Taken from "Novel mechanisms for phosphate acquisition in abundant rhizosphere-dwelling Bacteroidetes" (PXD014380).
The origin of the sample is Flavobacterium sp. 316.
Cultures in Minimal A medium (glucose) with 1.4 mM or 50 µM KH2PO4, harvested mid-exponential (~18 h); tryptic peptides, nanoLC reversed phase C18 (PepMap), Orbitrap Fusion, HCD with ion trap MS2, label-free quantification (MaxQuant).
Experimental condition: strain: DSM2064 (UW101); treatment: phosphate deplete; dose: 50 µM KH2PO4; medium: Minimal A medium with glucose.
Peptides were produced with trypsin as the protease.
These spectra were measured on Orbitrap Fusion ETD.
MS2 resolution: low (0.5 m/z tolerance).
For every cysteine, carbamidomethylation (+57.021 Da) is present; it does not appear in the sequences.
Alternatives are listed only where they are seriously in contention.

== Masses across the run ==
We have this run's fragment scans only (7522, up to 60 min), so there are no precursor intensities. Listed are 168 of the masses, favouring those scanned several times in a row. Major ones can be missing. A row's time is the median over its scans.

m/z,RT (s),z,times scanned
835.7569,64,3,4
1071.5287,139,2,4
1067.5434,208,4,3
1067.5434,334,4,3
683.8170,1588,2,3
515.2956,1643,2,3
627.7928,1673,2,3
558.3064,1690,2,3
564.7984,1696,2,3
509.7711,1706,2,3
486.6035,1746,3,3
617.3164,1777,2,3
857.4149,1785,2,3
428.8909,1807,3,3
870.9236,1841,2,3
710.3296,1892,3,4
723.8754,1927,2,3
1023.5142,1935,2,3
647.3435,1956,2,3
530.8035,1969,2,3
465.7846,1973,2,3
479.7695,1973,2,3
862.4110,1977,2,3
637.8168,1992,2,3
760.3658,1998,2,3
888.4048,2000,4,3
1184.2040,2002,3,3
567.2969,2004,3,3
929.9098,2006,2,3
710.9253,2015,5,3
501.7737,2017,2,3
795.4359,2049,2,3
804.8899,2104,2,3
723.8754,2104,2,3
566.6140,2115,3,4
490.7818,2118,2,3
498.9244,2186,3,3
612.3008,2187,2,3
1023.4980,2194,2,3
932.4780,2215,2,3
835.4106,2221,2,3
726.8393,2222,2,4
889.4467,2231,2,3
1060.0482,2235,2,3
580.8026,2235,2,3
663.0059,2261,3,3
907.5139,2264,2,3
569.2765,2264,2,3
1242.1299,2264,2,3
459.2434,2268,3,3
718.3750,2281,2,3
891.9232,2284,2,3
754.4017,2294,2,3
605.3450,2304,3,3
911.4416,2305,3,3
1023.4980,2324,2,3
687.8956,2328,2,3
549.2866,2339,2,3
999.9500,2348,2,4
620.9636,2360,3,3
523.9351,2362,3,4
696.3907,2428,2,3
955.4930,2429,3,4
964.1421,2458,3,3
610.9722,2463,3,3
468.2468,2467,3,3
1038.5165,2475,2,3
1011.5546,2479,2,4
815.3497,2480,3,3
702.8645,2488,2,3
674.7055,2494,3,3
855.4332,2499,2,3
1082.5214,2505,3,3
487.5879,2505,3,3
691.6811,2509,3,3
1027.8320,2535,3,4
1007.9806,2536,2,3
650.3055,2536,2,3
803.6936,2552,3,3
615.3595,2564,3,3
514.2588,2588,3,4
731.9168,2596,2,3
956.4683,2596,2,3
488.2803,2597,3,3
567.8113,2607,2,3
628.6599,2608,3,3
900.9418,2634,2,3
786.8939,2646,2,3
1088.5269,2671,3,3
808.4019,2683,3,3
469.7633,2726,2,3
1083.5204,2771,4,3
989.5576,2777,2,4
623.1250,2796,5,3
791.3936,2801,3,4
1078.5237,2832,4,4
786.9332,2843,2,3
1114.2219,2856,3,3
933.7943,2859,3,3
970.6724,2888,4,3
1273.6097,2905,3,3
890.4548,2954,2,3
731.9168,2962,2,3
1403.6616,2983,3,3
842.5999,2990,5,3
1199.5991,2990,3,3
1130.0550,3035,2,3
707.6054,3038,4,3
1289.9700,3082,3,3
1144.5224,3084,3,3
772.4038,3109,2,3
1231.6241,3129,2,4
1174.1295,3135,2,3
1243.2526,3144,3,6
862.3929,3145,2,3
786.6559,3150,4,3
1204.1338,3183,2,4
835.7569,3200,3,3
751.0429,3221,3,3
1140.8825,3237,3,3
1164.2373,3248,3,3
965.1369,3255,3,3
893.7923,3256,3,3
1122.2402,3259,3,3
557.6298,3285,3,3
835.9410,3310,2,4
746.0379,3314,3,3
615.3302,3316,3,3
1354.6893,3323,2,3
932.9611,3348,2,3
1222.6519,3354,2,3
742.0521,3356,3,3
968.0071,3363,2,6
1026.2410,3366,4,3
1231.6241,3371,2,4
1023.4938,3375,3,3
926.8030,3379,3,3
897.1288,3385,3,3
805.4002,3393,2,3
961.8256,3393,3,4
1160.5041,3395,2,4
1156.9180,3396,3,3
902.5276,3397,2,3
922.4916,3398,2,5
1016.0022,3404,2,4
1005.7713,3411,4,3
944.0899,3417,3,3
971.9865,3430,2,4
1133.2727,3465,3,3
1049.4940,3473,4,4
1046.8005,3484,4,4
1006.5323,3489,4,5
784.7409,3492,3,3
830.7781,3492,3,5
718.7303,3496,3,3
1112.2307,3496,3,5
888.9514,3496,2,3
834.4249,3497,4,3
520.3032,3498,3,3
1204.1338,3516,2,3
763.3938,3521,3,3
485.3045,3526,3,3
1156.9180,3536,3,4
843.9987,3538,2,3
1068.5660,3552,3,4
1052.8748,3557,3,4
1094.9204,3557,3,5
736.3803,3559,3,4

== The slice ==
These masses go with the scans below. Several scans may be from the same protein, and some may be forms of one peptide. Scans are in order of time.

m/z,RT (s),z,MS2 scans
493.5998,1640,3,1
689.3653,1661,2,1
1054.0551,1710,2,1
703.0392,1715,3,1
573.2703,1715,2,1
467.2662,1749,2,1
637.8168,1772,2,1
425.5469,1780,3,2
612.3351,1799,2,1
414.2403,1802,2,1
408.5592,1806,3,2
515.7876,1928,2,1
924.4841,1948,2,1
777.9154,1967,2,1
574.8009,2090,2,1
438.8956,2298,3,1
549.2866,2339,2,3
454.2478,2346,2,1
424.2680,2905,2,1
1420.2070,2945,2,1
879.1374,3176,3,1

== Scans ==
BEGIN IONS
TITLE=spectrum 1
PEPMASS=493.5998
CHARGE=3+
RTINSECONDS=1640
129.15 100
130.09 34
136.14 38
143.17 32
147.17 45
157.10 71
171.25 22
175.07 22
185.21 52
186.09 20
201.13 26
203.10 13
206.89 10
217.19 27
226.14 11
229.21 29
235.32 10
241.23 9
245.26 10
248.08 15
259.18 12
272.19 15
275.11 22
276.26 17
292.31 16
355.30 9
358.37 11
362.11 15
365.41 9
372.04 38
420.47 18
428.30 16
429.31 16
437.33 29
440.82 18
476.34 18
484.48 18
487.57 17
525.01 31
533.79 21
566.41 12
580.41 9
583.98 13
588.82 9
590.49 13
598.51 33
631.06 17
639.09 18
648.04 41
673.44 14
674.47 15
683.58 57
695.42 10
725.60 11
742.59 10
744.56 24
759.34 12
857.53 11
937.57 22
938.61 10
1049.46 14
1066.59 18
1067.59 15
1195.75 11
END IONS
Proposed sequence: IAVEENQEYKKK
Assignment confidence: 99%
Labelled peaks:
* 147.17 = y1
* 566.41 = y4
* 695.42 = y5
* 937.57 = y7
* 1066.59 = y8
* 533.79 = y8 2+
* 1195.75 = y9
* 598.51 = y9 2+
* 648.04 = y10 2+
* 683.58 = y11 2+
* 185.21 = b2
* 129.15 = y1-H2O
* 525.01 = y8-H2O 2+
* 157.10 = a2
* 136.14 = Imm-Y
* 938.61 = y7 13C
* 1067.59 = y8 13C

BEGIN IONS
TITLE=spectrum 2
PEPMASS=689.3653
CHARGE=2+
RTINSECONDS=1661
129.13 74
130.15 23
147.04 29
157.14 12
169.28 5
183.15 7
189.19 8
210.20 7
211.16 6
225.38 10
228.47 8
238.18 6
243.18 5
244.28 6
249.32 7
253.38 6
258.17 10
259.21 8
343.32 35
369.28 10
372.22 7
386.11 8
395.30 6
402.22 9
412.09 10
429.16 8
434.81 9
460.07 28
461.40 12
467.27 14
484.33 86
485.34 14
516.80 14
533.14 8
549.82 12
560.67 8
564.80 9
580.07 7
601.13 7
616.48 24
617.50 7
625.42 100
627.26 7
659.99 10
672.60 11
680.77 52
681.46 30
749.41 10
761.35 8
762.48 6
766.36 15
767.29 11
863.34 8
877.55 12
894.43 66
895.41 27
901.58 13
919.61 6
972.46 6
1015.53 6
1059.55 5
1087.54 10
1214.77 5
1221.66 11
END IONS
Proposed sequence: RIVDYRDNAQK
Assignment confidence: 99%
Labelled peaks:
* 147.04 = y1
* 894.43 = y7
* 1221.66 = y10
* 369.28 = b3
* 484.33 = b4
* 402.22 = b6 2+
* 516.80 = b8 2+
* 616.48 = b10 2+
* 258.17 = y2-NH3
* 467.27 = b4-NH3
* 1015.53 = b8-NH3
* 129.13 = a1
* 680.77 = precursor-H2O 2+
* 485.34 = b4 13C
* 895.41 = y7 13C

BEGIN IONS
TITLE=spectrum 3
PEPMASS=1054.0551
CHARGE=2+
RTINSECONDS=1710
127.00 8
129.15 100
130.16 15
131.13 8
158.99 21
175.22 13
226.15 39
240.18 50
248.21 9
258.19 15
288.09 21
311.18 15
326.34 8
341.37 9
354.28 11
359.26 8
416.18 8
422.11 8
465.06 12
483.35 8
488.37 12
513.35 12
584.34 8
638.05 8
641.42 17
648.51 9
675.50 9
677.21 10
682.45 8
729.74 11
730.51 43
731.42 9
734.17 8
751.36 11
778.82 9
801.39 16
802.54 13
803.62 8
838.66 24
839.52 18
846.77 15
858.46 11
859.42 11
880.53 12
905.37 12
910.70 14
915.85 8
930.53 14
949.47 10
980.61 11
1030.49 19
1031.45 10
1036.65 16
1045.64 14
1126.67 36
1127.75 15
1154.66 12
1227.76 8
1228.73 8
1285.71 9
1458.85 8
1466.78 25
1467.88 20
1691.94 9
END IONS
Proposed sequence: SAEKPQPAAAPAEKPKEETK
Assignment confidence: 99%
Labelled peaks:
* 248.21 = y2
* 859.42 = y7
* 1227.76 = y11
* 1466.78 = y14
* 734.17 = y14 2+
* 1691.94 = y16
* 846.77 = y16 2+
* 910.70 = y17 2+
* 158.99 = b2
* 288.09 = b3
* 416.18 = b4
* 513.35 = b5
* 641.42 = b6
* 880.53 = b9
* 801.39 = b16 2+
* 930.53 = b18 2+
* 129.15 = y1-H2O
* 359.26 = y3-H2O
* 1030.49 = b11-H2O
* 1031.45 = b11-H2O 13C
* 1467.88 = y14 13C

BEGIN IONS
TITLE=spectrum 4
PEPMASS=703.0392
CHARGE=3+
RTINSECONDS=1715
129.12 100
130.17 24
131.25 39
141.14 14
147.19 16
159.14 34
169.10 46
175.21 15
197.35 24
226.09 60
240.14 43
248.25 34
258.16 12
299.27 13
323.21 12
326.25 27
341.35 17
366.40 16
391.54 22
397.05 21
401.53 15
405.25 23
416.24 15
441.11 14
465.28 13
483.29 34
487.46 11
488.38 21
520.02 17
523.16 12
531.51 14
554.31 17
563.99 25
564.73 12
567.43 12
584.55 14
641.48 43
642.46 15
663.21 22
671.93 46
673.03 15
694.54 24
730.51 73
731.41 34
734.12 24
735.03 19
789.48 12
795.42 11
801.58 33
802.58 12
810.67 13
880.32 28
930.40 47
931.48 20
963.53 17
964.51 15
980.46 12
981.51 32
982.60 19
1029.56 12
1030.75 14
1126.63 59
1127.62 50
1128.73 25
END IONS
The same neutral mass as scan 3, at another charge and at about the same time. The peaks in common include that scan's b2, b4, b6, b16 2+, b18 2+, y2 and y14 2+.
Proposed sequence: SAEKPQPAAAPAEKPKEETK
Assignment confidence: 90%
Labelled peaks:
* 147.19 = y1
* 248.25 = y2
* 731.41 = y6
* 366.40 = y6 2+
* 734.12 = y14 2+
* 159.14 = b2
* 416.24 = b4
* 641.48 = b6
* 405.25 = b8 2+
* 801.58 = b16 2+
* 930.40 = b18 2+
* 129.12 = y1-H2O
* 141.14 = b2-H2O
* 131.25 = a2
* 642.46 = b6 13C

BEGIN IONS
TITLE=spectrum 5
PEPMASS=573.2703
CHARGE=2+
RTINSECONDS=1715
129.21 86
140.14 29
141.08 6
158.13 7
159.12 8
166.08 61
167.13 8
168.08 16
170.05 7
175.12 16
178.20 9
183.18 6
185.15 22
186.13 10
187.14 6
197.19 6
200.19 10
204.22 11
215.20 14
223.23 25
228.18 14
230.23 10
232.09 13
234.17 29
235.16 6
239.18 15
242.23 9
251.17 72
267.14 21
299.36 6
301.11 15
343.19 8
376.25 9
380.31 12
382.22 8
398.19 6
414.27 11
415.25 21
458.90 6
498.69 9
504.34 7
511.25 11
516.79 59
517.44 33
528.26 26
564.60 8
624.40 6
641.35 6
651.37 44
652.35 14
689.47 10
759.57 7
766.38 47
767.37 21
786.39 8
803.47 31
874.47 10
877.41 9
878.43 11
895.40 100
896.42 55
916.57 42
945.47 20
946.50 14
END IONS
Proposed sequence: IHEDFQSNR
Assignment confidence: 99%
Labelled peaks:
* 175.12 = y1
* 376.25 = y3
* 504.34 = y4
* 651.37 = y5
* 766.38 = y6
* 895.40 = y7
* 516.79 = y8 2+
* 251.17 = b2
* 380.31 = b3
* 158.13 = y1-NH3
* 877.41 = y7-H2O
* 878.43 = y7-NH3
* 624.40 = b5-H2O
* 223.23 = a2
* 652.35 = y5 13C
* 767.37 = y6 13C
* 896.42 = y7 13C

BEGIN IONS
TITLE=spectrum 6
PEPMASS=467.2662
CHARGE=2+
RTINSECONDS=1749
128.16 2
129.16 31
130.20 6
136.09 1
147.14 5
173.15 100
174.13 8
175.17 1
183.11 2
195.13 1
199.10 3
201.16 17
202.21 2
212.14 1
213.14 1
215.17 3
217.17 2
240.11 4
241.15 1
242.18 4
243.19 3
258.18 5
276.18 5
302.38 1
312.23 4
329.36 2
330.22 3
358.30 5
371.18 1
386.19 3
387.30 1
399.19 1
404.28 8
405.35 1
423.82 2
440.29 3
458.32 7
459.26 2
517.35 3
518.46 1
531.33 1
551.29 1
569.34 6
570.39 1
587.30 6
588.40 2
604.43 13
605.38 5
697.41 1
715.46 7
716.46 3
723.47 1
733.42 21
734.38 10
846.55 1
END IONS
Proposed sequence: SLESLKEK
Assignment confidence: 98%
Labelled peaks:
* 147.14 = y1
* 276.18 = y2
* 404.28 = y3
* 517.35 = y4
* 604.43 = y5
* 733.42 = y6
* 201.16 = b2
* 330.22 = b3
* 129.16 = y1-H2O
* 258.18 = y2-H2O
* 386.19 = y3-H2O
* 587.30 = y5-NH3
* 715.46 = y6-H2O
* 312.23 = b3-H2O
* 173.15 = a2
* 458.32 = precursor-H2O 2+
* 405.35 = y3 13C
* 518.46 = y4 13C
* 588.40 = y5-NH3 13C
* 605.38 = y5 13C
* 734.38 = y6 13C

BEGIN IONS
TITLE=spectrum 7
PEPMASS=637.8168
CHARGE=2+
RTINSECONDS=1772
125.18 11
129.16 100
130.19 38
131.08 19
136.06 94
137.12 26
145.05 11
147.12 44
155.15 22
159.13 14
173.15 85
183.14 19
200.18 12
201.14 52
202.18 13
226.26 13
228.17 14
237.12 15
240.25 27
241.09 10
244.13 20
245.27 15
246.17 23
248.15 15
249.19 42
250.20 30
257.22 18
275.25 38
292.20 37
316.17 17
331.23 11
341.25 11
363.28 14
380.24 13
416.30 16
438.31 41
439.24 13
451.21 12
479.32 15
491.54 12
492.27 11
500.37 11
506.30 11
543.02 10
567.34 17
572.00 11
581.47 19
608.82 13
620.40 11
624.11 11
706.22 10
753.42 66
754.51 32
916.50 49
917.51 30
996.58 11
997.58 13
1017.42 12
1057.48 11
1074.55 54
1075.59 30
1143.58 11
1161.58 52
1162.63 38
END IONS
Proposed sequence: LSGTYDAEYKK
Assignment confidence: 99%
Labelled peaks:
* 147.12 = y1
* 275.25 = y2
* 438.31 = y3
* 567.34 = y4
* 753.42 = y6
* 916.50 = y7
* 1017.42 = y8
* 1074.55 = y9
* 1161.58 = y10
* 581.47 = y10 2+
* 201.14 = b2
* 129.16 = y1-H2O
* 257.22 = y2-H2O
* 620.40 = y5-H2O
* 1057.48 = y9-NH3
* 1143.58 = y10-H2O
* 183.14 = b2-H2O
* 240.25 = b3-H2O
* 341.25 = b4-H2O
* 173.15 = a2
* 331.23 = a4
* 136.06 = Imm-Y
* 439.24 = y3 13C
* 754.51 = y6 13C
* 917.51 = y7 13C
* 1075.59 = y9 13C
* 1162.63 = y10 13C

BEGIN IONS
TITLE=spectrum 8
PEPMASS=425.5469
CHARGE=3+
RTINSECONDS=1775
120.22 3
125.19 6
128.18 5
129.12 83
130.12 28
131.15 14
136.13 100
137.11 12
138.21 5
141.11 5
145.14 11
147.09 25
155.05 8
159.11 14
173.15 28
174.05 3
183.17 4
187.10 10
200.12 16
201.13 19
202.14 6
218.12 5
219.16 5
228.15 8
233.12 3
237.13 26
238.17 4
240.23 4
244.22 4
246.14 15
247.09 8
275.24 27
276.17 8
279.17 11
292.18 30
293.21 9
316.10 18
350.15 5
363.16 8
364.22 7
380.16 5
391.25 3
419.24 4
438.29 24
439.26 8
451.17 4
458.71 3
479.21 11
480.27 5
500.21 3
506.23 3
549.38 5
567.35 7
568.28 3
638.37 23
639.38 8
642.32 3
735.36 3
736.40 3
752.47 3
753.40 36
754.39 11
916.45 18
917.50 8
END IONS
The same neutral mass as scan 7, in a different charge state and at about the same time. Recurring here: that scan's b2, y1, y2, y3, y4, y6 and y7.
Proposed sequence: LSGTYDAEYKK
Assignment confidence: 99%
Labelled peaks:
* 147.09 = y1
* 275.24 = y2
* 438.29 = y3
* 567.35 = y4
* 638.37 = y5
* 753.40 = y6
* 916.45 = y7
* 458.71 = y7 2+
* 201.13 = b2
* 419.24 = b8 2+
* 129.12 = y1-H2O
* 549.38 = y4-H2O
* 735.36 = y6-H2O
* 183.17 = b2-H2O
* 240.23 = b3-H2O
* 173.15 = a2
* 136.13 = Imm-Y
* 439.26 = y3 13C
* 568.28 = y4 13C
* 639.38 = y5 13C
* 754.39 = y6 13C
* 917.50 = y7 13C

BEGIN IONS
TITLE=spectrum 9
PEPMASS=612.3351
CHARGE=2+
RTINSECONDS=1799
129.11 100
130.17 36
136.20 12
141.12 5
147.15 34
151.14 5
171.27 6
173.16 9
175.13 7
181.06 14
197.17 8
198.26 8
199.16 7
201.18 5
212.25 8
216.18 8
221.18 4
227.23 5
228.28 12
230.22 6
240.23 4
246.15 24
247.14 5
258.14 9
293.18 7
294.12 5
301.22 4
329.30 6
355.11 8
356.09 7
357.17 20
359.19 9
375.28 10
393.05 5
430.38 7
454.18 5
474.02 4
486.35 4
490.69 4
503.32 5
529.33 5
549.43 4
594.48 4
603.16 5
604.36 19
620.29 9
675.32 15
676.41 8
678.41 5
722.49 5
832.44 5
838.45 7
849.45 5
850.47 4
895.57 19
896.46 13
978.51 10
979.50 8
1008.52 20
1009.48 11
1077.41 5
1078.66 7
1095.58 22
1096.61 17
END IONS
Proposed sequence: KSLGYATQEVK
Assignment confidence: 99%
Labelled peaks:
* 147.15 = y1
* 246.15 = y2
* 375.28 = y3
* 503.32 = y4
* 604.36 = y5
* 675.32 = y6
* 838.45 = y7
* 895.57 = y8
* 1008.52 = y9
* 1095.58 = y10
* 216.18 = b2
* 329.30 = b3
* 549.43 = b5
* 620.29 = b6
* 849.45 = b8
* 978.51 = b9
* 129.11 = y1-H2O
* 228.28 = y2-H2O
* 357.17 = y3-H2O
* 486.35 = y4-NH3
* 832.44 = b8-NH3
* 301.22 = a3
* 136.20 = Imm-Y
* 676.41 = y6 13C
* 896.46 = y8 13C
* 1009.48 = y9 13C
* 1096.61 = y10 13C

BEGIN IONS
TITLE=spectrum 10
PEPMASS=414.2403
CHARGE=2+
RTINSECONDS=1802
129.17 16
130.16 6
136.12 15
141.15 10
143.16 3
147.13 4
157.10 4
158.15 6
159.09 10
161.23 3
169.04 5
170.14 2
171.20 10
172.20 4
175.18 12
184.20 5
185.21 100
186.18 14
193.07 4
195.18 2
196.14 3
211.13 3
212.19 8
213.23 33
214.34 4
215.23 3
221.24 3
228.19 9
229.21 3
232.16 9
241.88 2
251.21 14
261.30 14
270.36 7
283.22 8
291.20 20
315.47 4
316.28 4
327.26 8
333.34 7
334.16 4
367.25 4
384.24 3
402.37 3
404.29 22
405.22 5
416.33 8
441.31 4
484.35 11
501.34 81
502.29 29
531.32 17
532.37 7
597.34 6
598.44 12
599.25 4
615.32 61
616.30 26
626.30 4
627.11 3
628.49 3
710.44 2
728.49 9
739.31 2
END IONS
Proposed sequence: IVNPATGR
Assignment confidence: 99%
Labelled peaks:
* 175.18 = y1
* 232.16 = y2
* 333.34 = y3
* 404.29 = y4
* 501.34 = y5
* 251.21 = y5 2+
* 615.32 = y6
* 213.23 = b2
* 327.26 = b3
* 158.15 = y1-NH3
* 484.35 = y5-NH3
* 597.34 = y6-H2O
* 598.44 = y6-NH3
* 195.18 = b2-H2O
* 185.21 = a2
* 405.22 = y4 13C
* 502.29 = y5 13C
* 599.25 = y6-NH3 13C
* 616.30 = y6 13C

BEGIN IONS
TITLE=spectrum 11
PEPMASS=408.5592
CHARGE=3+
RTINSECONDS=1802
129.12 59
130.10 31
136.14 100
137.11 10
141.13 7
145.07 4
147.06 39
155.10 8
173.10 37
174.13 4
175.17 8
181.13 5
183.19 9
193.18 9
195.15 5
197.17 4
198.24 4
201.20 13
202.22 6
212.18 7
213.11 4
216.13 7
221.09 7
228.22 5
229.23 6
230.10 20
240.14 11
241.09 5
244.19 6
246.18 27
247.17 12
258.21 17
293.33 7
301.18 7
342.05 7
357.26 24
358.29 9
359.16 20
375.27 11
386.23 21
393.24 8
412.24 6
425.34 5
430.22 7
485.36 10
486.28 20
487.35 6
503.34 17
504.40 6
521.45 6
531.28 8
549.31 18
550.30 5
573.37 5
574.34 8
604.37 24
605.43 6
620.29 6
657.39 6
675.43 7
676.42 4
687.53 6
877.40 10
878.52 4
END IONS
Same neutral mass as scan 9, at another charge and at about the same time. Shared peaks include that scan's b5, b6, y1, y2, y3, y4, y5 and y6.
Proposed sequence: KSLGYATQEVK
Assignment confidence: 99%
Labelled peaks:
* 147.06 = y1
* 246.18 = y2
* 375.27 = y3
* 503.34 = y4
* 604.37 = y5
* 675.43 = y6
* 216.13 = b2
* 386.23 = b4
* 549.31 = b5
* 620.29 = b6
* 425.34 = b8 2+
* 129.12 = y1-H2O
* 228.22 = y2-H2O
* 357.26 = y3-H2O
* 485.36 = y4-H2O
* 486.28 = y4-NH3
* 657.39 = y6-H2O
* 136.14 = Imm-Y
* 358.29 = y3-H2O 13C
* 487.35 = y4-NH3 13C
* 504.40 = y4 13C
* 550.30 = b5 13C
* 605.43 = y5 13C

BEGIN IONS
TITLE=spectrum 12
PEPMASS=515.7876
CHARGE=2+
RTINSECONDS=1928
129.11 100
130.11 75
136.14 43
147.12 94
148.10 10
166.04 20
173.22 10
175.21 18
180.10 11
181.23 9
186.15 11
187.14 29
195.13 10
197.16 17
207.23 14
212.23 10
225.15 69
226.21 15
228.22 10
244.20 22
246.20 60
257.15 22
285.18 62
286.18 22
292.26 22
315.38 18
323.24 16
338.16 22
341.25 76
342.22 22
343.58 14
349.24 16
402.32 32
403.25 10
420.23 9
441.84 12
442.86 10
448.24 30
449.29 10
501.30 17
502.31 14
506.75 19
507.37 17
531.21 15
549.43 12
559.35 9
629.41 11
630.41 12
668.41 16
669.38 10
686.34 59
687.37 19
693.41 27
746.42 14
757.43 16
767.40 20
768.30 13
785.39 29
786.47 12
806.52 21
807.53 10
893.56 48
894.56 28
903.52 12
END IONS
Proposed sequence: HSIYQGVVK
Assignment confidence: 99%
Labelled peaks:
* 147.12 = y1
* 246.20 = y2
* 402.32 = y4
* 693.41 = y6
* 806.52 = y7
* 893.56 = y8
* 225.15 = b2
* 338.16 = b3
* 501.30 = b4
* 629.41 = b5
* 686.34 = b6
* 785.39 = b7
* 129.11 = y1-H2O
* 228.22 = y2-H2O
* 668.41 = b6-H2O
* 767.40 = b7-H2O
* 197.16 = a2
* 506.75 = precursor-H2O 2+
* 136.14 = Imm-Y
* 403.25 = y4 13C
* 687.37 = b6 13C
* 768.30 = b7-H2O 13C
* 786.47 = b7 13C
* 807.53 = y7 13C
* 894.56 = y8 13C

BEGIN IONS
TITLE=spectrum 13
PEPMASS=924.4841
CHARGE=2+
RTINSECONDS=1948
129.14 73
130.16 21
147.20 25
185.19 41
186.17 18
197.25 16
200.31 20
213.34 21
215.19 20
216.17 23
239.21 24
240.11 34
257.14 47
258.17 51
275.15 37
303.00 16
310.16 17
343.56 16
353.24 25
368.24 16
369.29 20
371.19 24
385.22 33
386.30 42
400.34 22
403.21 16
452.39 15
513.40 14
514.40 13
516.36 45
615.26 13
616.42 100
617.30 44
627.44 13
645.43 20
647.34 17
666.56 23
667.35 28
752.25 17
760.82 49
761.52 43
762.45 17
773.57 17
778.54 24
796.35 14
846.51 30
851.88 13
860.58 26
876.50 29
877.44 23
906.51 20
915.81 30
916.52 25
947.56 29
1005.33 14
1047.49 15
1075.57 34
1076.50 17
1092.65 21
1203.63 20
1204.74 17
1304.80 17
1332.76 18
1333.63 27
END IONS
Proposed sequence: IVDYRDNAQKELQQK
Assignment confidence: 99%
Labelled peaks:
* 147.20 = y1
* 275.15 = y2
* 403.21 = y3
* 516.36 = y4
* 645.43 = y5
* 773.57 = y6
* 760.82 = y12 2+
* 213.34 = b2
* 647.34 = b5
* 762.45 = b6
* 876.50 = b7
* 947.56 = b8
* 1075.57 = b9
* 1203.63 = b10
* 1332.76 = b11
* 129.14 = y1-H2O
* 257.14 = y2-H2O
* 258.17 = y2-NH3
* 385.22 = y3-H2O
* 386.30 = y3-NH3
* 627.44 = y5-H2O
* 310.16 = b3-H2O
* 185.19 = a2
* 915.81 = precursor-H2O 2+
* 1076.50 = b9 13C
* 1204.74 = b10 13C

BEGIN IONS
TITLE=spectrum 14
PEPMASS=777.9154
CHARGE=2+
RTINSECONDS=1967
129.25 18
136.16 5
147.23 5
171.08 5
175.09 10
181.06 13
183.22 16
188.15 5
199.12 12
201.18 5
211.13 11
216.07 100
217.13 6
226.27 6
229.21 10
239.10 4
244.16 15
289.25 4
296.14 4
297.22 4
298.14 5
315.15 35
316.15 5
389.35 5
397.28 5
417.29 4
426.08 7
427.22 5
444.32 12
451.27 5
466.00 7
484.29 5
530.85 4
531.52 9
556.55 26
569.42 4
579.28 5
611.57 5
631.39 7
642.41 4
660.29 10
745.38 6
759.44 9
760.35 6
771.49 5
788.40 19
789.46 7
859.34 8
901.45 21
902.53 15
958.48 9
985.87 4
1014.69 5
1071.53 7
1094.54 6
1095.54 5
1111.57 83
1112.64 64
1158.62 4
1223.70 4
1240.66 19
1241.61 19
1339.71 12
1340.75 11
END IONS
Proposed sequence: SQVEPILQENKNR
Assignment confidence: 99%
Labelled peaks:
* 175.09 = y1
* 289.25 = y2
* 417.29 = y3
* 660.29 = y5
* 788.40 = y6
* 901.45 = y7
* 451.27 = y7 2+
* 1014.69 = y8
* 1111.57 = y9
* 556.55 = y9 2+
* 1240.66 = y10
* 1339.71 = y11
* 216.07 = b2
* 315.15 = b3
* 444.32 = b4
* 1094.54 = y9-NH3
* 1223.70 = y10-NH3
* 199.12 = b2-NH3
* 298.14 = b3-NH3
* 426.08 = b4-H2O
* 188.15 = a2
* 789.46 = y6 13C
* 902.53 = y7 13C
* 1095.54 = y9-NH3 13C
* 1112.64 = y9 13C
* 1340.75 = y11 13C

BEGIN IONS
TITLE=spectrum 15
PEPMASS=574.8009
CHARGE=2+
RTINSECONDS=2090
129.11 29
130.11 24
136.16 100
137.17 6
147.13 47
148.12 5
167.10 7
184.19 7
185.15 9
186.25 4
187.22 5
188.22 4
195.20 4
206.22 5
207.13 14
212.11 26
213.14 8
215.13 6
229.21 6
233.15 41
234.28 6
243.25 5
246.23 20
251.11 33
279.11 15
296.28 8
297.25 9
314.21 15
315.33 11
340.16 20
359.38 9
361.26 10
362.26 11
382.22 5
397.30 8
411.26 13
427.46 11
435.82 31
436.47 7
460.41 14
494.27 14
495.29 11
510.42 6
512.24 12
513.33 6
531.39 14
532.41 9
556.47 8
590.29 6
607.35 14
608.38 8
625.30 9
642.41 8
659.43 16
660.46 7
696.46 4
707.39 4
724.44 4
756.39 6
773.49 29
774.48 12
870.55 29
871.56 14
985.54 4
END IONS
Proposed sequence: YDPNQATIVK
Assignment confidence: 99%
Labelled peaks:
* 147.13 = y1
* 246.23 = y2
* 359.38 = y3
* 460.41 = y4
* 531.39 = y5
* 659.43 = y6
* 773.49 = y7
* 870.55 = y8
* 435.82 = y8 2+
* 279.11 = b2
* 129.11 = y1-H2O
* 229.21 = y2-NH3
* 642.41 = y6-NH3
* 756.39 = y7-NH3
* 251.11 = a2
* 590.29 = a5
* 660.46 = y6 13C
* 774.48 = y7 13C
* 871.56 = y8 13C

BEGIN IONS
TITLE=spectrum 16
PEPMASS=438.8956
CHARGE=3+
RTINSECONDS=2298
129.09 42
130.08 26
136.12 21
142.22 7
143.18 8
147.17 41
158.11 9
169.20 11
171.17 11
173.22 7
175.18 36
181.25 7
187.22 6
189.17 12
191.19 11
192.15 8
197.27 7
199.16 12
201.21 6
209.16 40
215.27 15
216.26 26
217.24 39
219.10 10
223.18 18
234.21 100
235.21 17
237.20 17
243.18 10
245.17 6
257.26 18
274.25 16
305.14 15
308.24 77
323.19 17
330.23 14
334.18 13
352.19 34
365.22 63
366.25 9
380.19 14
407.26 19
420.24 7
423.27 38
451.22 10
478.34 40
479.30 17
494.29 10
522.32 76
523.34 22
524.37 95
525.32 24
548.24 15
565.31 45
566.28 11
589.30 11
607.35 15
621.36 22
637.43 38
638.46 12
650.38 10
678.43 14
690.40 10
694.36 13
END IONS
Proposed sequence: VAHVDVSEIMSK
Assignment confidence: 99%
Labelled peaks:
* 147.17 = y1
* 234.21 = y2
* 365.22 = y3
* 478.34 = y4
* 607.35 = y5
* 694.36 = y6
* 171.17 = b2
* 308.24 = b3
* 407.26 = b4
* 522.32 = b5
* 621.36 = b6
* 129.09 = y1-H2O
* 690.40 = b7-H2O
* 143.18 = a2
* 494.29 = a5
* 366.25 = y3 13C
* 479.30 = y4 13C
* 523.34 = b5 13C

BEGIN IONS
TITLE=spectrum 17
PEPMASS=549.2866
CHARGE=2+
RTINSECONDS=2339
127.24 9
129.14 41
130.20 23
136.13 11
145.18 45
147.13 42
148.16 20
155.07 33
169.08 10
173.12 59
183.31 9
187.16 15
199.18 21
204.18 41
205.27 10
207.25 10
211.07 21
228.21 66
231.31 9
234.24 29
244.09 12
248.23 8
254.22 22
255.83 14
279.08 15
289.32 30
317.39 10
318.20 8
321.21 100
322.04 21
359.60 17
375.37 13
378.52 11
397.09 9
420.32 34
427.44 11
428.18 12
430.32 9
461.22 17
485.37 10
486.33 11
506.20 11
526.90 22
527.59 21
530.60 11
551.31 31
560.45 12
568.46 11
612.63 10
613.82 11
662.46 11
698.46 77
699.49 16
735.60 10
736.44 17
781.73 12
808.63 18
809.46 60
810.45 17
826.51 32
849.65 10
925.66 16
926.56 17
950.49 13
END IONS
Proposed sequence: ATVQFMVSSK
Assignment confidence: 99%
Labelled peaks:
* 147.13 = y1
* 234.24 = y2
* 321.21 = y3
* 420.32 = y4
* 551.31 = y5
* 698.46 = y6
* 826.51 = y7
* 925.66 = y8
* 173.12 = b2
* 129.14 = y1-H2O
* 809.46 = y7-NH3
* 155.07 = b2-H2O
* 254.22 = b3-H2O
* 145.18 = a2
* 699.49 = y6 13C
* 810.45 = y7-NH3 13C

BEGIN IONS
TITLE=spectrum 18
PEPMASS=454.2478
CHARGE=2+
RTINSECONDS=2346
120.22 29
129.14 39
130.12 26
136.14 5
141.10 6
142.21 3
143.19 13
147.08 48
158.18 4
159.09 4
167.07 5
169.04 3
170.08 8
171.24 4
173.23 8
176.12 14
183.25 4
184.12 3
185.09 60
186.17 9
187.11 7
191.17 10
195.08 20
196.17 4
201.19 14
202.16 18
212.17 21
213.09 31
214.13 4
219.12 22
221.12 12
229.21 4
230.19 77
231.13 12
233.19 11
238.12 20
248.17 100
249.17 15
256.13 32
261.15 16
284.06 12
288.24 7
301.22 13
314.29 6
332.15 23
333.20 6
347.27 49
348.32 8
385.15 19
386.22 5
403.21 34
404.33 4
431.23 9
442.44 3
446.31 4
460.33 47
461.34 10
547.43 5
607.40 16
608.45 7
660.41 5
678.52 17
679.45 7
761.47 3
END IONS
Proposed sequence: DNAFLVTK
Assignment confidence: 99%
Labelled peaks:
* 147.08 = y1
* 248.17 = y2
* 347.27 = y3
* 460.33 = y4
* 607.40 = y5
* 678.52 = y6
* 230.19 = b2
* 301.22 = b3
* 761.47 = b7
* 129.14 = y1-H2O
* 212.17 = b2-H2O
* 213.09 = b2-NH3
* 284.06 = b3-NH3
* 431.23 = b4-NH3
* 202.16 = a2
* 120.22 = Imm-F
* 461.34 = y4 13C
* 608.45 = y5 13C
* 679.45 = y6 13C

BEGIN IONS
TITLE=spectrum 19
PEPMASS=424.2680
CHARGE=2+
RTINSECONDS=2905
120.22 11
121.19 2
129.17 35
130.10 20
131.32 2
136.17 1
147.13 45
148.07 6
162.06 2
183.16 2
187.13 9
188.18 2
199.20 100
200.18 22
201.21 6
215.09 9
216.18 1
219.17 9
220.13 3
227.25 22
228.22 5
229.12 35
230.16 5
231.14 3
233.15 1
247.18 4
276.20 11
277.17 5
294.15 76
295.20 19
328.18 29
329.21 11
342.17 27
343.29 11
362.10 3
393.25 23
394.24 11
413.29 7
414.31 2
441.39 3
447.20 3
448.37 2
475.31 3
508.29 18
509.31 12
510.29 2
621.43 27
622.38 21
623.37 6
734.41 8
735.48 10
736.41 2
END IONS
Proposed sequence: IILDVFK
Assignment confidence: 85%
Also possible: IIIDVFK (confidence 10%)
Labelled peaks, taking the likeliest candidate:
* 147.13 = y1
* 294.15 = y2
* 393.25 = y3
* 508.29 = y4
* 621.43 = y5
* 734.41 = y6
* 227.25 = b2
* 129.17 = y1-H2O
* 276.20 = y2-H2O
* 199.20 = a2
* 120.22 = Imm-F

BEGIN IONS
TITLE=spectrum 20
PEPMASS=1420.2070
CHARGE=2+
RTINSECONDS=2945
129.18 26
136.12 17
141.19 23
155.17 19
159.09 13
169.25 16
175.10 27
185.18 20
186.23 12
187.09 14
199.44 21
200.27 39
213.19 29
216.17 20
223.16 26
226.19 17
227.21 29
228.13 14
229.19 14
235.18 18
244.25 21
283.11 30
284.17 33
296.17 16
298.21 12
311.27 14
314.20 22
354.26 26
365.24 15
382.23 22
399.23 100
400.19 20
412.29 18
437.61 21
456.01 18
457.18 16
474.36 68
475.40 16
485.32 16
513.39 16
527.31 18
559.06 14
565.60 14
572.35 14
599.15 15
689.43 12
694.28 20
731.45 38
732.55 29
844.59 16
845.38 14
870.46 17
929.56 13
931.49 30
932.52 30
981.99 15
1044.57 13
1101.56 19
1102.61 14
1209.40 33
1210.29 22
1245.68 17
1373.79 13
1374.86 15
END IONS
Proposed sequence: NLPDADPESGLGSNVGSQGLSIGSLPTTR
Assignment confidence: 90%
Labelled peaks:
* 175.10 = y1
* 474.36 = y4
* 731.45 = y7
* 844.59 = y8
* 931.49 = y9
* 1044.57 = y10
* 1101.56 = y11
* 1373.79 = y14
* 200.27 = a2
* 412.29 = a4
* 475.40 = y4 13C
* 1102.61 = y11 13C

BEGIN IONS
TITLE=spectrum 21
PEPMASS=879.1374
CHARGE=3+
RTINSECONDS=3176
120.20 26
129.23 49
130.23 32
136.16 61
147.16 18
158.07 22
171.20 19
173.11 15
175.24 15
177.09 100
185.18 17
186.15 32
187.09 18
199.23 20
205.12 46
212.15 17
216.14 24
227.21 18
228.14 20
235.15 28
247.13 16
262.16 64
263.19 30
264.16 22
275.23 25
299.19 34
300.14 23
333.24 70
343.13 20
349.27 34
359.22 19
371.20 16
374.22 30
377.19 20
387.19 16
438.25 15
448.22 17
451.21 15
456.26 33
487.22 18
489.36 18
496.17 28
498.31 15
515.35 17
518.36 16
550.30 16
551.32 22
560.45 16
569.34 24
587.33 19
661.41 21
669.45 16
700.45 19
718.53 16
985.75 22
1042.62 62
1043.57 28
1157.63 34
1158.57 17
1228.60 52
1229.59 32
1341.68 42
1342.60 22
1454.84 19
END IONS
Proposed sequence: GFQYVLDGSTLLLADGPNITADVKK
Assignment confidence: 99%
Labelled peaks:
* 147.16 = y1
* 275.23 = y2
* 374.22 = y3
* 489.36 = y4
* 560.45 = y5
* 661.41 = y6
* 985.75 = y9
* 1042.62 = y10
* 1157.63 = y11
* 1228.60 = y12
* 1341.68 = y13
* 448.22 = y13 3+
* 1454.84 = y14
* 205.12 = b2
* 333.24 = b3
* 496.17 = b4
* 129.23 = y1-H2O
* 177.09 = a2
* 120.20 = Imm-F
* 136.16 = Imm-Y
* 1043.57 = y10 13C
* 1158.57 = y11 13C
* 1229.59 = y12 13C
* 1342.60 = y13 13C

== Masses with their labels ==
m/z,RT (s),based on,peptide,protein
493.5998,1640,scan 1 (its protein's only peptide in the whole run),IAVEENQEYKKK,"Peptidoglycan-binding protein, LysM (A0A444VUL9) (rests on one peptide)"
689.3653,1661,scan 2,RIVDYRDNAQK,Periplasmic chaperone for outer membrane proteins Skp (A0ABY0M591)
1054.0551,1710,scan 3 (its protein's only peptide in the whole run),SAEKPQPAAAPAEKPKEETK,KWG Leptospira (A0AAC9GHT4) (rests on one peptide)
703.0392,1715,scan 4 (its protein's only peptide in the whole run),SAEKPQPAAAPAEKPKEETK,KWG Leptospira (A0AAC9GHT4) (rests on one peptide)
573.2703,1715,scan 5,IHEDFQSNR,Por secretion system C-terminal sorting domain-containing protein (A0ABY0M1X5)
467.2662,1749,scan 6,SLESLKEK,motB
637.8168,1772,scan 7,LSGTYDAEYKK,Periplasmic chaperone for outer membrane proteins Skp (A0ABY0M591)
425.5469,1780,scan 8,LSGTYDAEYKK,Periplasmic chaperone for outer membrane proteins Skp (A0ABY0M591)
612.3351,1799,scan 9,KSLGYATQEVK,"TonB-linked outer membrane protein, SusC/RagA family (A0ABY0M307)"
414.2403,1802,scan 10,IVNPATGR,"TonB-linked outer membrane protein, SusC/RagA family (A0ABY0M307)"
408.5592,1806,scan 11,KSLGYATQEVK,"TonB-linked outer membrane protein, SusC/RagA family (A0ABY0M307)"
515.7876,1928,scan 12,HSIYQGVVK,Por secretion system C-terminal sorting domain-containing protein (A0ABY0M1X5)
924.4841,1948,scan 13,IVDYRDNAQKELQQK,Periplasmic chaperone for outer membrane proteins Skp (A0ABY0M591)
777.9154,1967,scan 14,SQVEPILQENKNR,ribonucleoside-diphosphate reductase (A0A1G5K716)
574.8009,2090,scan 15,YDPNQATIVK,Por secretion system C-terminal sorting domain-containing protein (A0ABY0M1X5)
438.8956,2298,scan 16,VAHVDVSEIMSK,Periplasmic chaperone for outer membrane proteins Skp (A0ABY0M591)
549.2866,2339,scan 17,ATVQFMVSSK,Uncharacterized protein (A0AAC9CYS2)
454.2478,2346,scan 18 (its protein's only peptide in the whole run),DNAFLVTK,Uncharacterized protein (A0ABY0LZI9) (rests on one peptide)
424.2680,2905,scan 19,IILDVFK,L-glutamate gamma-semialdehyde dehydrogenase (A0A444W1L1)
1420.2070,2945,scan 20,NLPDADPESGLGSNVGSQGLSIGSLPTTR,"TonB-linked outer membrane protein, SusC/RagA family (A0ABY0M307)"
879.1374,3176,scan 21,GFQYVLDGSTLLLADGPNITADVKK,Periplasmic chaperone for outer membrane proteins Skp (A0ABY0M591)

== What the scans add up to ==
- Scans 2, 7, 8, 13, 16 and 21: 5 peptides of Periplasmic chaperone for outer membrane proteins Skp (SAMN02927916_0204, A0ABY0M591, Flavobacterium anhuiense). These scans cover residues 28-39, 53-63, 100-115 and 139-163 of its 167 residues.
- Scans 5, 12 and 15: 3 peptides of Por secretion system C-terminal sorting domain-containing protein (SAMN02927916_4106, A0ABY0M1X5, Flavobacterium anhuiense). These scans cover residues 81-90, 379-387 and 833-841 of its 1316 residues.
- Scans 9, 10, 11 and 20: 3 peptides of TonB-linked outer membrane protein, SusC/RagA family (SAMN02927916_3564, A0ABY0M307, Flavobacterium anhuiense). These scans cover residues 117-127, 875-882 and 1046-1074 of its 1084 residues.